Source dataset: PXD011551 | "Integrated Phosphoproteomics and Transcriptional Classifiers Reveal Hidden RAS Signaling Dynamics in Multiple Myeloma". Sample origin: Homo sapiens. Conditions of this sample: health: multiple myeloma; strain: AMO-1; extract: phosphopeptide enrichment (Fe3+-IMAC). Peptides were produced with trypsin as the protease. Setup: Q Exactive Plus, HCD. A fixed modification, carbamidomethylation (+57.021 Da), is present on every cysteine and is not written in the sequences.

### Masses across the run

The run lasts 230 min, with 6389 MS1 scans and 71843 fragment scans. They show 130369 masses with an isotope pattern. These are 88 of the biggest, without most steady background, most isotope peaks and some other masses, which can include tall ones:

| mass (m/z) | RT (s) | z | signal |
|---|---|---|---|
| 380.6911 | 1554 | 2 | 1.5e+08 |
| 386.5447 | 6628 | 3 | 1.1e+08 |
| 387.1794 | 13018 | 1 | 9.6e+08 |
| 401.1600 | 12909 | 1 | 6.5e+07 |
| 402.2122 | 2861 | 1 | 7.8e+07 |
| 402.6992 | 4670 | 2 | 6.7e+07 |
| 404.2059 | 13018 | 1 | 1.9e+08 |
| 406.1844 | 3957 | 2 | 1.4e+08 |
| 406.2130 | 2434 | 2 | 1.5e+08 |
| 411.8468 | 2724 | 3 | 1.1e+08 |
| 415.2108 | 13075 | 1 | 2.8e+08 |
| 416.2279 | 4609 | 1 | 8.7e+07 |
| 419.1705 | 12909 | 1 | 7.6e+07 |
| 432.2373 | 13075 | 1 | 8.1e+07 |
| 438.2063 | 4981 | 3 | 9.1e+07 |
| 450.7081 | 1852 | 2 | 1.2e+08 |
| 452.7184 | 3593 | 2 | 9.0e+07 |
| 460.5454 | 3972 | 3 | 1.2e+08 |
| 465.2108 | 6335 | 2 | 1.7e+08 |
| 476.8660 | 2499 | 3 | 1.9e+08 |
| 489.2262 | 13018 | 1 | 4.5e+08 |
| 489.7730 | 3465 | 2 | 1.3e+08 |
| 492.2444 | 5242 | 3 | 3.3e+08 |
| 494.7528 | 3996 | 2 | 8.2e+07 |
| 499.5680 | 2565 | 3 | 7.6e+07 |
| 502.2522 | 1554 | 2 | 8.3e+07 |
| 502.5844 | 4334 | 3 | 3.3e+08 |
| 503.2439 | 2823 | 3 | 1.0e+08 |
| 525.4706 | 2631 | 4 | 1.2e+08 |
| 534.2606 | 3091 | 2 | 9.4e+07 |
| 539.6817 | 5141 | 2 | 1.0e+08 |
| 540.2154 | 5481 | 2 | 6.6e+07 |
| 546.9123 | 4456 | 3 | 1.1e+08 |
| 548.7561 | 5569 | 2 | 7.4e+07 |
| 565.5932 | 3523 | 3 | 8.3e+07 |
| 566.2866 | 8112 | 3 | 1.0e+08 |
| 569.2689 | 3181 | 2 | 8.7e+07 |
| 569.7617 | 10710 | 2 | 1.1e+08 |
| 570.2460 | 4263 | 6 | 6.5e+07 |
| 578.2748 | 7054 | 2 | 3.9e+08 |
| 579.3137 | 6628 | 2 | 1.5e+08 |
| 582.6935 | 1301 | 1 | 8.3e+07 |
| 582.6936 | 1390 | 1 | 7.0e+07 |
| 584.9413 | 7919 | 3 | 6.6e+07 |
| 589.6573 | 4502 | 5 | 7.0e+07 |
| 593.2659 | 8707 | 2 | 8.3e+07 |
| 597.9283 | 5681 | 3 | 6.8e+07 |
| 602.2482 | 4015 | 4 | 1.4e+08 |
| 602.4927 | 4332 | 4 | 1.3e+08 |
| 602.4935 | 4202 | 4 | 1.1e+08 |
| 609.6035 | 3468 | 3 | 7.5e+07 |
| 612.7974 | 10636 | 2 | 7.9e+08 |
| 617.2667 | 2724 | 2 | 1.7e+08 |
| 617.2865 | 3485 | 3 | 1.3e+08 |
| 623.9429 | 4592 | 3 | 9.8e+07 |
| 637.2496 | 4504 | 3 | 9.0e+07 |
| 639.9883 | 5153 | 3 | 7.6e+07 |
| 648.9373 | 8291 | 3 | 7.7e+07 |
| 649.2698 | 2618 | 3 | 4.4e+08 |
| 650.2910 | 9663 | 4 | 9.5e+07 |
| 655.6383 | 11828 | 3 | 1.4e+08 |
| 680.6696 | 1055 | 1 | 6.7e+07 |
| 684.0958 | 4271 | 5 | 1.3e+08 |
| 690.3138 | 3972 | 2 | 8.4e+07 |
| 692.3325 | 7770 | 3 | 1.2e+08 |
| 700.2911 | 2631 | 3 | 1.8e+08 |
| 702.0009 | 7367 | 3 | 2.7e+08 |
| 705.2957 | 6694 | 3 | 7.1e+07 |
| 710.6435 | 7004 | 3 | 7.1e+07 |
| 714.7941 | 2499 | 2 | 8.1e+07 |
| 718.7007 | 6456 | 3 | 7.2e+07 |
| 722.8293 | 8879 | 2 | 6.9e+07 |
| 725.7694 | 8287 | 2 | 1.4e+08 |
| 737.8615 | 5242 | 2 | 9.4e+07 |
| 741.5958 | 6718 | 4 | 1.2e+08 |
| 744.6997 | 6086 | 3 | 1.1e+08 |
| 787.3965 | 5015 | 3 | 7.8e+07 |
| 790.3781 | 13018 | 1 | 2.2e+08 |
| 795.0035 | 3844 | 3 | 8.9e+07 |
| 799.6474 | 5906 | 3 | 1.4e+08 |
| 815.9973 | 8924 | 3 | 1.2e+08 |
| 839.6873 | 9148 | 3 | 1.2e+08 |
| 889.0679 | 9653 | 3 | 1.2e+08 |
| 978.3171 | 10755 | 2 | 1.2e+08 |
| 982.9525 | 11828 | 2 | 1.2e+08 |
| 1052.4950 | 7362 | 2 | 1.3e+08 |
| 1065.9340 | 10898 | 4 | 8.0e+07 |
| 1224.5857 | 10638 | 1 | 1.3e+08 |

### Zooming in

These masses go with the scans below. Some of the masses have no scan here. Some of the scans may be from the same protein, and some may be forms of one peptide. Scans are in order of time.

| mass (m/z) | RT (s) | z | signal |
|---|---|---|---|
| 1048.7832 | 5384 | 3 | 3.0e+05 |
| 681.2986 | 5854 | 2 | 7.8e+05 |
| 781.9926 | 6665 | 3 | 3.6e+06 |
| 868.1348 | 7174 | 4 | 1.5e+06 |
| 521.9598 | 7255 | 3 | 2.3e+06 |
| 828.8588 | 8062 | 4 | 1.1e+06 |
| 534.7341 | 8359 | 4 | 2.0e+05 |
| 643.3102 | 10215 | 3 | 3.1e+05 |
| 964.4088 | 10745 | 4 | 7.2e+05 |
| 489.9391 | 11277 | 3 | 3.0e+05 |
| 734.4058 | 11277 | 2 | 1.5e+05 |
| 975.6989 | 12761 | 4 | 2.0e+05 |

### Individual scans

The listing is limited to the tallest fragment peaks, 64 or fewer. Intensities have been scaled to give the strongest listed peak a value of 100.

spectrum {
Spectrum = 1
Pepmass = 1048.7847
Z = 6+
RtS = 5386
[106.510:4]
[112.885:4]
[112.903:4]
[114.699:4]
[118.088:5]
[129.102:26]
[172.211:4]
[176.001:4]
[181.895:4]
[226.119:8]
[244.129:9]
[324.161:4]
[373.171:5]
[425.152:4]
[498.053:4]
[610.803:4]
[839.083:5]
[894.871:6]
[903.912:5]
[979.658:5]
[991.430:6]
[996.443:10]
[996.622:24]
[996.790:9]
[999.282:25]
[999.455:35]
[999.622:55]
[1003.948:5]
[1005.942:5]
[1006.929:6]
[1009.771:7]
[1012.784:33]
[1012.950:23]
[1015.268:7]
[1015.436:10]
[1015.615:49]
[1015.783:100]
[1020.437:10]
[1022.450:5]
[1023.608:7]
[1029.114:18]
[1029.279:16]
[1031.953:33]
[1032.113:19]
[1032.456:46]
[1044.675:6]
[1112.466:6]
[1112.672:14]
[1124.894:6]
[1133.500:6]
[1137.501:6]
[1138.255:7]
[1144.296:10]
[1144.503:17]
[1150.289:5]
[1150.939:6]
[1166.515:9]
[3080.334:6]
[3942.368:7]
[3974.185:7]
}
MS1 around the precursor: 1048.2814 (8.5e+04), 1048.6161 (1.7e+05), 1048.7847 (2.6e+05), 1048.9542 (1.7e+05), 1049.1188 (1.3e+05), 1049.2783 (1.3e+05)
Likeliest peptide: no confident match

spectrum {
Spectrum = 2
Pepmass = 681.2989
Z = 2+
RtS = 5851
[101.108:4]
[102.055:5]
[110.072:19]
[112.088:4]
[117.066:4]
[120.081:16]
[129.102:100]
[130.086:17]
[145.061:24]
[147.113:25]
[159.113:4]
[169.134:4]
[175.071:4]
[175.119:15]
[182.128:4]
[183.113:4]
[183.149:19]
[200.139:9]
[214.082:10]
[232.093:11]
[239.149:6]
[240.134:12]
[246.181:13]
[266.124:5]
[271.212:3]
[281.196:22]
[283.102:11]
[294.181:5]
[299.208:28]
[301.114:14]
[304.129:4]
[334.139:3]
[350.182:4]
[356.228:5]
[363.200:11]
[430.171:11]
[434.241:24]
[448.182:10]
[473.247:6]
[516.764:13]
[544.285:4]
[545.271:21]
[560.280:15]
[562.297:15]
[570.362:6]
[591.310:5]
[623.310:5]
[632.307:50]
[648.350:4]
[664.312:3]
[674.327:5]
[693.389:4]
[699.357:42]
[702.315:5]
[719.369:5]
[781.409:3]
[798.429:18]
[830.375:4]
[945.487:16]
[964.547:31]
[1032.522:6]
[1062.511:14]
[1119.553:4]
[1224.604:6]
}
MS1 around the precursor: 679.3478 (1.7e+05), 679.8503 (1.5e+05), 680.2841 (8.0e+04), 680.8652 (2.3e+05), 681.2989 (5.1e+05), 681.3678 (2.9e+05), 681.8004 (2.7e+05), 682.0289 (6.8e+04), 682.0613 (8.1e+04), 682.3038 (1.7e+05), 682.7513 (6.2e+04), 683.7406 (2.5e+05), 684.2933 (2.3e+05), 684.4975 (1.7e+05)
Likeliest peptide: SGSSFVHQAS[Phospho]FK
How sure: 99%
Competing matches: nothing close
Fragment annotation:
imm K: 101.108
imm H: 110.072
a2+: 117.066
imm F: 120.081
y1-H2O+: 129.102
y1-NH3+: 130.086
b2+: 145.061
y1+: 147.113
internal SS: 175.071
b3-H2O+: 214.082
b3+: 232.093
internal HQ: 266.124
y2+: 294.181
b4-H2O+: 301.114
y6-H3PO4++: 350.182
y3-H3PO4+: 363.200
y4-H3PO4+: 434.241
b5-H2O+: 448.182
y8-H3PO4++: 473.247
y9-H3PO4++: 516.764
y10-H3PO4++: 560.280
y5-H3PO4+: 562.297
precursor-H3PO4++: 632.307
a7+: 674.327
y6-H3PO4+: 699.357
b7+: 702.315
y7-H3PO4+: 798.429
b8+: 830.375
y8-H3PO4+: 945.487
y9-H3PO4+: 1032.522
y10-H3PO4+: 1119.553

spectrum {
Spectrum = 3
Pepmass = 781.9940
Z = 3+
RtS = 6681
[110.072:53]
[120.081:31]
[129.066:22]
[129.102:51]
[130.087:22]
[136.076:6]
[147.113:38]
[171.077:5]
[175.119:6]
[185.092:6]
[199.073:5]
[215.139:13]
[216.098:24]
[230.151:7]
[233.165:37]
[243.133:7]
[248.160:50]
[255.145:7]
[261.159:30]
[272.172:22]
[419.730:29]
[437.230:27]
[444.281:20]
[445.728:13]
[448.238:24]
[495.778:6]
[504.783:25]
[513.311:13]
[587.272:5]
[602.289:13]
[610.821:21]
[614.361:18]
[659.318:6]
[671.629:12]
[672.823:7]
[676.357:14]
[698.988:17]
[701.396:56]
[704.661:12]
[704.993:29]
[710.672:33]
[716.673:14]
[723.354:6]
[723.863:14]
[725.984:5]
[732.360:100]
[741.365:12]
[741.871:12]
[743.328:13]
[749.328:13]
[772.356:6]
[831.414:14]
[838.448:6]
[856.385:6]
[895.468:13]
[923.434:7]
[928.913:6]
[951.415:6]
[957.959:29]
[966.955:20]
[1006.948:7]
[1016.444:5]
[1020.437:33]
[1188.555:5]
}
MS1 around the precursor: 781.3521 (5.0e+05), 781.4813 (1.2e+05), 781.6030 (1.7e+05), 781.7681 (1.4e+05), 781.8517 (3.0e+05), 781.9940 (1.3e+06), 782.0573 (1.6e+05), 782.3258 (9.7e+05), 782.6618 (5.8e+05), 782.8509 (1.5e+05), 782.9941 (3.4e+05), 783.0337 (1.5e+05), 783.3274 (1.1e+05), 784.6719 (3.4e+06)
Likeliest peptide: TNS[Phospho]SDSERS[Phospho]PDLGHSTQIPR
How sure: 35%
Competing matches: TNSS[Phospho]DSERS[Phospho]PDLGHSTQIPR [35%]; TNSSDS[Phospho]ERS[Phospho]PDLGHSTQIPR [15%]; TNS[Phospho]SDS[Phospho]ERSPDLGHSTQIPR [5%]
Localization is not certain.
Fragment annotation (top candidate):
imm H: 110.072
y1+: 175.119
b2-NH3+: 199.073
b2+: 216.098
y2-NH3+: 255.145
y2+: 272.172
y7++: 419.730
y8++: 448.238
y9-H2O++: 495.778
y9++: 504.783
y4+: 513.311
y11++: 610.821
y5+: 614.361
y6+: 701.396
precursor-H3PO4+++: 749.328
y15-H3PO4++: 831.414
y7+: 838.448
y8+: 895.468
y16-H2O++: 928.913

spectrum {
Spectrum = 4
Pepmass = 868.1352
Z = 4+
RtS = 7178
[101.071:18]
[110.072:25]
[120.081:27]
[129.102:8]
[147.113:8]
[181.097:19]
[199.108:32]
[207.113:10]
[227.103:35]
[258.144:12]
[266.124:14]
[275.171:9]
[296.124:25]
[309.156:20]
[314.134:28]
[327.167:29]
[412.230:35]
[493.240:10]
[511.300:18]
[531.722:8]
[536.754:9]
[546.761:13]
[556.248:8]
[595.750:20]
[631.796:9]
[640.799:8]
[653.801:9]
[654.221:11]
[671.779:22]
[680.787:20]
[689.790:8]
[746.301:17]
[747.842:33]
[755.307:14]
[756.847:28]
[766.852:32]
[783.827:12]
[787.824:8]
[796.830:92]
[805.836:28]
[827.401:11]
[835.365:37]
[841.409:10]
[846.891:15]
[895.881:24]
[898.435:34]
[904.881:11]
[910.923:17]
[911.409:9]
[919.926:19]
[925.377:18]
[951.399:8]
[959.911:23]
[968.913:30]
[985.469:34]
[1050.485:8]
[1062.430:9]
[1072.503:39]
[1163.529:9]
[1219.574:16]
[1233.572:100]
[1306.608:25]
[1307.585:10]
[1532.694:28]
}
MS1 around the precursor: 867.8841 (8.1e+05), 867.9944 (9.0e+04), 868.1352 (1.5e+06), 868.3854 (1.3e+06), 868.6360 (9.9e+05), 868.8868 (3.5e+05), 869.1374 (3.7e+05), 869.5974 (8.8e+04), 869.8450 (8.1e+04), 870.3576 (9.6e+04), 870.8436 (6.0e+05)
Likeliest peptide: RTNS[Phospho]DSALHQSTMTPTQPESFSSGSQDVHQK as its M+1 isotope
How sure: 55%
Competing matches: RT[Phospho]NSDSALHQSTMTPTQPESFSSGSQDVHQK as its M+1 isotope [35%]; RTNSDS[Phospho]ALHQSTMTPTQPESFSSGSQDVHQK as its M+1 isotope [5%]
Localization is not certain.
Fragment annotation (top candidate):
imm Q: 101.071
imm H: 110.072
imm F: 120.081
y1-H2O+: 129.102
y1+: 147.113
internal TP-H2O: 181.097
internal TP: 199.108
internal PE: 227.103
y2-NH3+: 258.144
internal HQ: 266.124
y2+: 275.171
internal PES-H2O: 296.124
internal PTQ-H2O: 309.156
internal PES: 314.134
internal PTQ: 327.167
y3+: 412.230
y9++: 493.240
y4+: 511.300
b9++: 531.722
y10++: 536.754
b10-H3PO4++: 546.761
b5-H3PO4+: 556.248
b10++: 595.750
b12-H3PO4++: 640.799
y12++: 653.801
b5+: 654.221
b12-H2O++: 680.787
b12++: 689.790
b13-H2O++: 746.301
b13++: 755.307
b14-H3PO4++: 756.847
y14++: 766.852
b14-H2O++: 796.830
b14++: 805.836
b8-H3PO4+: 827.401
y7+: 841.409
b16-H2O++: 895.881
y8+: 898.435
b16++: 904.881
b17-H3PO4++: 919.926
b8+: 925.377
b17-H2O++: 959.911
b17++: 968.913
y9+: 985.469
b9+: 1062.430
y10+: 1072.503
y11+: 1219.574
y12+: 1306.608
y14+: 1532.694

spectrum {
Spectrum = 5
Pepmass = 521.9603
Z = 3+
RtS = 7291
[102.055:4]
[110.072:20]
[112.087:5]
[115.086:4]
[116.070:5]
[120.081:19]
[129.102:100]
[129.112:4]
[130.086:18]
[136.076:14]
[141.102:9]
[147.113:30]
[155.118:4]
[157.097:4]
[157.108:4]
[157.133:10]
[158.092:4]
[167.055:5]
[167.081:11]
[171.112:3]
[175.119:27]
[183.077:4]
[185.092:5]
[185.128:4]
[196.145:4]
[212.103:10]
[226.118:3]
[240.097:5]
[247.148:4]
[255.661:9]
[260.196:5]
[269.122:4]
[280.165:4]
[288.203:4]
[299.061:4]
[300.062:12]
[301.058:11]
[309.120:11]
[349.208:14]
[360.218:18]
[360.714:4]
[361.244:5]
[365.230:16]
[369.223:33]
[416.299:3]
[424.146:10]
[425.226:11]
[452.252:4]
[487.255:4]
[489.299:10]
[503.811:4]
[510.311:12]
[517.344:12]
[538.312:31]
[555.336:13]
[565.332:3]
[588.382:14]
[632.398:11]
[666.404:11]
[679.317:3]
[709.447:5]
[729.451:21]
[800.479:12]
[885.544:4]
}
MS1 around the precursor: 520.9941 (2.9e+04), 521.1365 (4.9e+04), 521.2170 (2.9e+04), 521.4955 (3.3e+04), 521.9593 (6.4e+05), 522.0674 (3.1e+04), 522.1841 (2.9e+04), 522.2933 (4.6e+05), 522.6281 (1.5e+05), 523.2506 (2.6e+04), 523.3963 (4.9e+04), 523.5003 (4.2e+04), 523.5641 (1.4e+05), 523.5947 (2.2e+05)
Likeliest peptide: RAQS[Phospho]LKAPSIATIK
How sure: 99%
Competing matches: nothing close
Fragment annotation:
imm R-NH3: 112.087
y1-H2O+: 129.102
a1+: 129.112
y1-NH3+: 130.086
y1+: 147.113
y2+: 260.196
y3+: 361.244
y7++: 365.230
b7-H3PO4++: 369.223
b4-H3PO4+: 425.226
precursor-H3PO4+++: 489.299
b5-H3PO4+: 538.312
y6+: 632.398
b6-H3PO4+: 666.404
y7+: 729.451
y8+: 800.479

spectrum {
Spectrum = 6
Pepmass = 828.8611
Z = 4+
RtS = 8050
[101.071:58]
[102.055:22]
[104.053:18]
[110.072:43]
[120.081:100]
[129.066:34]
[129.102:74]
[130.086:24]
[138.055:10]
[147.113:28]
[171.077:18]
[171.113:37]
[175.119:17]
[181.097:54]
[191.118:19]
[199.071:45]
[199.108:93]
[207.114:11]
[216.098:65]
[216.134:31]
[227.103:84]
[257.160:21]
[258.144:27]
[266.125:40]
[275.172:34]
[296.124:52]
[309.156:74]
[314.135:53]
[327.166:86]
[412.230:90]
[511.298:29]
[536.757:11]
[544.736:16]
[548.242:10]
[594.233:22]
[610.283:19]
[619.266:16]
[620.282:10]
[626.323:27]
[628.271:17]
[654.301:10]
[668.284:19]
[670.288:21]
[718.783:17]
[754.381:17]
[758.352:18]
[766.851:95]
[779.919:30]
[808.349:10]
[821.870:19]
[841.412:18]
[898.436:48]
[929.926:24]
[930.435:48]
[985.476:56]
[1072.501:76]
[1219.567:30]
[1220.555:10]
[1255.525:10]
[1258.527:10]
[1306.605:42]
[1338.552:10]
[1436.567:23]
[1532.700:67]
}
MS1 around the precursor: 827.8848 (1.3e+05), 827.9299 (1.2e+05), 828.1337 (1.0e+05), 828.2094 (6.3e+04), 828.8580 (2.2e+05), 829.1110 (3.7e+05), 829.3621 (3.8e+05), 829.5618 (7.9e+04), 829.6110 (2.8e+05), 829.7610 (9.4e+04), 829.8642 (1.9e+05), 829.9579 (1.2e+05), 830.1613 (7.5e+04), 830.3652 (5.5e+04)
Likeliest peptide: TNSDS[Phospho]ALHQSTMTPTQPESFSSGSQDVHQK
How sure: 35%
Competing matches: TNSDSALHQS[Phospho]TMTPTQPESFSSGSQDVHQK [25%]; TNS[Phospho]DSALHQSTMTPTQPESFSSGSQDVHQK [20%]; TNSDSALHQST[Phospho]MTPTQPESFSSGSQDVHQK [10%]
Localization is not certain.
Fragment annotation (top candidate):
imm Q: 101.071
imm E: 102.055
imm M: 104.053
imm H: 110.072
imm F: 120.081
y1-H2O+: 129.102
y1-NH3+: 130.086
y1+: 147.113
internal TP-CO: 171.113
internal TP-H2O: 181.097
b2-NH3+: 199.071
internal TP: 199.108
b2+: 216.098
internal PE: 227.103
y2-H2O+: 257.160
y2-NH3+: 258.144
internal HQ: 266.125
y2+: 275.172
internal PES-H2O: 296.124
internal PTQ-H2O: 309.156
internal PES: 314.135
internal PTQ: 327.166
y3+: 412.230
y4+: 511.298
y10++: 536.757
y11++: 610.283
y17+++: 620.282
y5+: 626.323
b12-H3PO4++: 628.271
b13-H2O++: 718.783
y6+: 754.381
y14-NH3++: 758.352
y14++: 766.851
b8-H3PO4+: 808.349
y15-H2O++: 821.870
y7+: 841.412
y8+: 898.436
y17++: 929.926
y17++ 13C: 930.435
y9+: 985.476
y10+: 1072.501
y11+: 1219.567
b12-H3PO4+: 1255.525
y12+: 1306.605
b13-H2O+: 1436.567
y14+: 1532.700

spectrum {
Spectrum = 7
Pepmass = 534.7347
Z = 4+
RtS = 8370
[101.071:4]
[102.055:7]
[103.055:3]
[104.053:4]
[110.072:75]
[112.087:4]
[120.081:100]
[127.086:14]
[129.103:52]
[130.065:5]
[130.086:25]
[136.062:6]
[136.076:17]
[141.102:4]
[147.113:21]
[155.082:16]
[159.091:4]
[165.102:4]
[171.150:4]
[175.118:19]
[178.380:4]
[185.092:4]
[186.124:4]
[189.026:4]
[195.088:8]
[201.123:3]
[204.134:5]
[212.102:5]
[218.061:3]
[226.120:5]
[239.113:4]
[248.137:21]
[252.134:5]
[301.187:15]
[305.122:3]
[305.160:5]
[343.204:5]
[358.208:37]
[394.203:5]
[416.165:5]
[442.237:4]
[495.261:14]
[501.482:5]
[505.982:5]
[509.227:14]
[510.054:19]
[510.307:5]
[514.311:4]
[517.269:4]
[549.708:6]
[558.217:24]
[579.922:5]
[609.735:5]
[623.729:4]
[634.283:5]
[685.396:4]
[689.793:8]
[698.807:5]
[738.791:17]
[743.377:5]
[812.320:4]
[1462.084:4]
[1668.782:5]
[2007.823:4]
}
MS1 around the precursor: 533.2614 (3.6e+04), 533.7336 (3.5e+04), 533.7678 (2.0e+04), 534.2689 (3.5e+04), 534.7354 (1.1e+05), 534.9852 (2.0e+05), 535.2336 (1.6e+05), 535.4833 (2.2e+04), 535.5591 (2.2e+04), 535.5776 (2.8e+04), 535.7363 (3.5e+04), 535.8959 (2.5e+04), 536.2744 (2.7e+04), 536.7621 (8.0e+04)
Likeliest peptide: NS[Phospho]GFRRSDDMFTFHGPGK
How sure: 60%
Competing matches: NSGFRRS[Phospho]DDMFTFHGPGK [40%]
Localization is not certain.
Fragment annotation (top candidate):
imm M: 104.053
imm H: 110.072
imm R-NH3: 112.087
imm F: 120.081
internal GP-CO: 127.086
y1-H2O+: 129.103
y1-NH3+: 130.086
y1+: 147.113
internal GP: 155.082
y2-H2O+: 186.124
internal HG: 195.088
y2+: 204.134
internal GPG: 212.102
y5++: 248.137
y3+: 301.187
y4+: 358.208
b7-H3PO4++: 394.203
b10+++: 416.165
y5+: 495.261
b9-H3PO4++: 509.227
b9-NH3++: 549.708
b9++: 558.217
b10++: 623.729
b12-H3PO4++: 698.807
b12-H2O++: 738.791
y7+: 743.377
b13-H2O++: 812.320

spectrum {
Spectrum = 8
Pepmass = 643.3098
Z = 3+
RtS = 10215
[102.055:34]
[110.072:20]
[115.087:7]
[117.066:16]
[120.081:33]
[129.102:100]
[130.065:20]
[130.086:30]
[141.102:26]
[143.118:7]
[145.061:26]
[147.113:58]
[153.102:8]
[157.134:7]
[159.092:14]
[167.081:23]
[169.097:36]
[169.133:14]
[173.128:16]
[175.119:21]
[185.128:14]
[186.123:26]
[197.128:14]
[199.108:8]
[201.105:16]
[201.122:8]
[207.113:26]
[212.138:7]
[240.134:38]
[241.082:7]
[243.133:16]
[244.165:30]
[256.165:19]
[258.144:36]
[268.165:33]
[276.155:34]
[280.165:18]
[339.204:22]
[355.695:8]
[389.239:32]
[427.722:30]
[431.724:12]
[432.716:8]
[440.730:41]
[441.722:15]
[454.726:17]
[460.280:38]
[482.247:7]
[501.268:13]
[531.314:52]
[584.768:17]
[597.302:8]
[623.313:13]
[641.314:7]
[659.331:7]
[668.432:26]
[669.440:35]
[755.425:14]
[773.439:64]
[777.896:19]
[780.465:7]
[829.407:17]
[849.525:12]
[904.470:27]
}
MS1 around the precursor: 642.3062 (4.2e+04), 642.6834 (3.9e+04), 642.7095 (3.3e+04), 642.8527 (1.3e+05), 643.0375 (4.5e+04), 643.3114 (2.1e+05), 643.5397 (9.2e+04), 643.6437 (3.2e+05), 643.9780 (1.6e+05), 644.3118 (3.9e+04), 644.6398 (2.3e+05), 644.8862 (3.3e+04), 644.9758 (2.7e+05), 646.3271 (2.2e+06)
Likeliest peptide: GSLGKDTTS[Phospho]PMELAALEK
How sure: 80%
Competing matches: GSLGKDTT[Phospho]SPMELAALEK [15%]
Localization is not certain.
Fragment annotation (top candidate):
imm E: 102.055
a2+: 117.066
y1-H2O+: 129.102
y1-NH3+: 130.086
b2+: 145.061
y1+: 147.113
b3-H2O+: 240.134
internal LAA: 256.165
b3+: 258.144
y2+: 276.155
y3+: 389.239
y4+: 460.280
y9++: 501.268
y5+: 531.314
y10++: 584.768
b7+: 659.331
y7-H2O+: 755.425
y7+: 773.439
b16-H3PO4++: 777.896
b9-H3PO4+: 829.407

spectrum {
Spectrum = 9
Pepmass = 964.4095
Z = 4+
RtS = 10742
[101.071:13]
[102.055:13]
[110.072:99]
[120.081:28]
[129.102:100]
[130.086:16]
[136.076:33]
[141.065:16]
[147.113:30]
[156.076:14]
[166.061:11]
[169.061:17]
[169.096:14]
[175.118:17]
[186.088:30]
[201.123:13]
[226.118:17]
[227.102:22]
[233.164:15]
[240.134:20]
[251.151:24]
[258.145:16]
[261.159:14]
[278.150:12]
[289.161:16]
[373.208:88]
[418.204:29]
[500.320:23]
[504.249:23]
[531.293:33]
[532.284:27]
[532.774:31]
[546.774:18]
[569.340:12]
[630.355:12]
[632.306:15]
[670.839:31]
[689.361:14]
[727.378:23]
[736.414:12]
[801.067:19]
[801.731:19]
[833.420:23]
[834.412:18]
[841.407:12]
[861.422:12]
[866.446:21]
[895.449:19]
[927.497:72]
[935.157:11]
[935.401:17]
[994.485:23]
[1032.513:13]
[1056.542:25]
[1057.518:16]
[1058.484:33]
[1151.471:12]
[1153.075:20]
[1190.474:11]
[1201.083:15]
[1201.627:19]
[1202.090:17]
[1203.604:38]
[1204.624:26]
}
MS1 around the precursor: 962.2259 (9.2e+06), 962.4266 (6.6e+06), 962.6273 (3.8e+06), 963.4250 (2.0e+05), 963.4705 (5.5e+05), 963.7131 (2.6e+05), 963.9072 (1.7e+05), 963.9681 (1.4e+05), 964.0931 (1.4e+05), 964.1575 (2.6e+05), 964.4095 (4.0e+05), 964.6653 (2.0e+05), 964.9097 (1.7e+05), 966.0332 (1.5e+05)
Likeliest peptide: ANTS[Phospho]GDFEKDDDAYKTEDSDDIHFEPVVQMPEK as its M+2 isotope
How sure: 55%
Competing matches: ANT[Phospho]SGDFEKDDDAYKTEDSDDIHFEPVVQMPEK as its M+2 isotope [30%]
Localization is not certain.
Fragment annotation (top candidate):
imm Q: 101.071
imm E: 102.055
imm H: 110.072
imm F: 120.081
y1-H2O+: 129.102
y1-NH3+: 130.086
imm Y: 136.076
y1+: 147.113
b2-NH3+: 169.061
b2+: 186.088
internal EP: 227.102
internal IH: 251.151
y2-H2O+: 258.145
y3+: 373.208
y4+: 504.249
y5+: 632.306
y11++: 670.839
y12++: 727.378
y8+: 927.497
b17-H3PO4++: 935.401
y9+: 1056.542
y18++: 1058.484
y10+: 1203.604

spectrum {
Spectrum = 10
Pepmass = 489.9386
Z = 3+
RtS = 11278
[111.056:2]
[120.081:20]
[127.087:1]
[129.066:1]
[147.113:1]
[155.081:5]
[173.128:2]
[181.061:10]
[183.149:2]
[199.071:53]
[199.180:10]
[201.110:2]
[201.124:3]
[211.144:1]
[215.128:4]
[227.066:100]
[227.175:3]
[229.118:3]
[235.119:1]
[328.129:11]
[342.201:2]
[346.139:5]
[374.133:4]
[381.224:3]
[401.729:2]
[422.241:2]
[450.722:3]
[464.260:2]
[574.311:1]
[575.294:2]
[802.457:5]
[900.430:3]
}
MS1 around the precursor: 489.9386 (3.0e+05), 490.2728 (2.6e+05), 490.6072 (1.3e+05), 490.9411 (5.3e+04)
Likeliest peptide: LLLDIPLQT[Phospho]PHK
How sure: 90%
Competing matches: nothing close
Fragment annotation:
y1+: 147.113
a2+: 199.180
b2+: 227.175
y3+: 381.224
y7-H3PO4++: 401.729
y7++: 450.722
y4-H3PO4+: 464.260
y7-H3PO4+: 802.457
y7+: 900.430

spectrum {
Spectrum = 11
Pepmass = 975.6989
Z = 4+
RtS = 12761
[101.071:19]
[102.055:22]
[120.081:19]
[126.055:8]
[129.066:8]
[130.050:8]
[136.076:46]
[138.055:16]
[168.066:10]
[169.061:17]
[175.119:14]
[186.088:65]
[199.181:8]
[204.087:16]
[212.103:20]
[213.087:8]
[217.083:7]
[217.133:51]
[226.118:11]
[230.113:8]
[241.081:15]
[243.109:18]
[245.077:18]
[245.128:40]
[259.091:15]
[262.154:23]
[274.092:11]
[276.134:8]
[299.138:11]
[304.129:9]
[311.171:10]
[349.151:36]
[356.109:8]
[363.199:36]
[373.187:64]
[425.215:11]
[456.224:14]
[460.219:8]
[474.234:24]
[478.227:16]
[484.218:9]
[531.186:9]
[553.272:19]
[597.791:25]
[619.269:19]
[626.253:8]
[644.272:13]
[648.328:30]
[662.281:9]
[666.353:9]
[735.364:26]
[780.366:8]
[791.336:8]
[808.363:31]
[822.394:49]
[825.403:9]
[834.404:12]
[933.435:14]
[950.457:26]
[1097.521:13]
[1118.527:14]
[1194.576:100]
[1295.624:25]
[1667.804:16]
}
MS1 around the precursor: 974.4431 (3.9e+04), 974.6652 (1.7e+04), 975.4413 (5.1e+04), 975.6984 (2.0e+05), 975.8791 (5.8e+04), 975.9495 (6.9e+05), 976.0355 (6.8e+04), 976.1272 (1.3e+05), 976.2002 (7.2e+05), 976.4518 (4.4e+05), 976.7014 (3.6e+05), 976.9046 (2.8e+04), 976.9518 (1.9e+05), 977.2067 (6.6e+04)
Likeliest peptide: GQYYGGS[Phospho]LPNVNQIGSGTMDLPFQTPFQSSGLDTSR
How sure: 80%
Competing matches: GQYYGGSLPNVNQIGS[Phospho]GTMDLPFQTPFQSSGLDTSR [5%]
Localization is not certain.
Fragment annotation (top candidate):
imm Q: 101.071
imm F: 120.081
imm Y: 136.076
b2-NH3+: 169.061
y1+: 175.119
b2+: 186.088
internal PN: 212.103
internal DT: 217.083
internal PF-CO: 217.133
internal QT: 230.113
internal NQ: 243.109
internal PF: 245.128
y2+: 262.154
internal FQ: 276.134
internal PNV: 311.171
b3+: 349.151
y3+: 363.199
internal PFQ: 373.187
internal PNVN: 425.215
y4-H2O+: 460.219
internal PFQT: 474.234
y4+: 478.227
internal PNVNQ: 553.272
y11++: 597.791
b6+: 626.253
y6+: 648.328
internal PNVNQI: 666.353
y7+: 735.364
b8-H3PO4+: 808.363
y8+: 822.394
y15-H2O++: 825.403
y15++: 834.404
y9-NH3+: 933.435
y9+: 950.457
y10+: 1097.521
b11-H3PO4+: 1118.527
y11+: 1194.576
y12+: 1295.624
y15+: 1667.804

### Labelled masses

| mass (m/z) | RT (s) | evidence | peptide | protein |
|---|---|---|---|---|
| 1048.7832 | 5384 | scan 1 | unknown | - |
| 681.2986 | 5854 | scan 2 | SGSSFVHQAS[Phospho]FK | RANBP2 |
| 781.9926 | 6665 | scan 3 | TNS[Phospho]SDSERS[Phospho]PDLGHSTQIPR (site uncertain) | PACS1 |
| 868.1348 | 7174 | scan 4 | RTNS[Phospho]DSALHQSTMTPTQPESFSSGSQDVHQK as its M+1 isotope (site uncertain) | CRTC1 |
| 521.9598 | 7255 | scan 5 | RAQS[Phospho]LKAPSIATIK | RICTOR |
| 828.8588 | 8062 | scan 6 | TNSDS[Phospho]ALHQSTMTPTQPESFSSGSQDVHQK (site uncertain) | CRTC1 |
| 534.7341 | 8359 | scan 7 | NS[Phospho]GFRRSDDMFTFHGPGK (site uncertain) | RANBP2 |
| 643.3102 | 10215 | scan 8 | GSLGKDTTS[Phospho]PMELAALEK (site uncertain) | PACS1 |
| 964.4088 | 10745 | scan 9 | ANTS[Phospho]GDFEKDDDAYKTEDSDDIHFEPVVQMPEK as its M+2 isotope (site uncertain) | RANBP2 (or a close relative) |
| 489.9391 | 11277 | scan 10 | LLLDIPLQT[Phospho]PHK | RANBP2 (or a close relative) |
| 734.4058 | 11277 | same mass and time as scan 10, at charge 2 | LLLDIPLQT[Phospho]PHK | RANBP2 (or a close relative) |
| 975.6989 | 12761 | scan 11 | GQYYGGS[Phospho]LPNVNQIGSGTMDLPFQTPFQSSGLDTSR (site uncertain) | CRTC1 |

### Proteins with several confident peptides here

- Scans 2, 7, 9 and 10: 4 peptides of E3 SUMO-protein ligase RanBP2 (RANBP2, P49792). These scans cover residues 1122-1139, 1447-1458, 1990-2022 and 2145-2156 of its 3224 residues. 2 of the peptides could also come from a close relative.
- Scans 3 and 8: 2 peptides of Phosphofurin acidic cluster sorting protein 1 (PACS1, Q6VY07). These scans cover residues 422-439 and 526-545 of its 963 residues.
- Scans 4, 6 and 11: 3 peptides of CREB-regulated transcription coactivator 1 (CRTC1, Q6UUV9). These scans cover residues 58-93 and 148-178 of its 634 residues.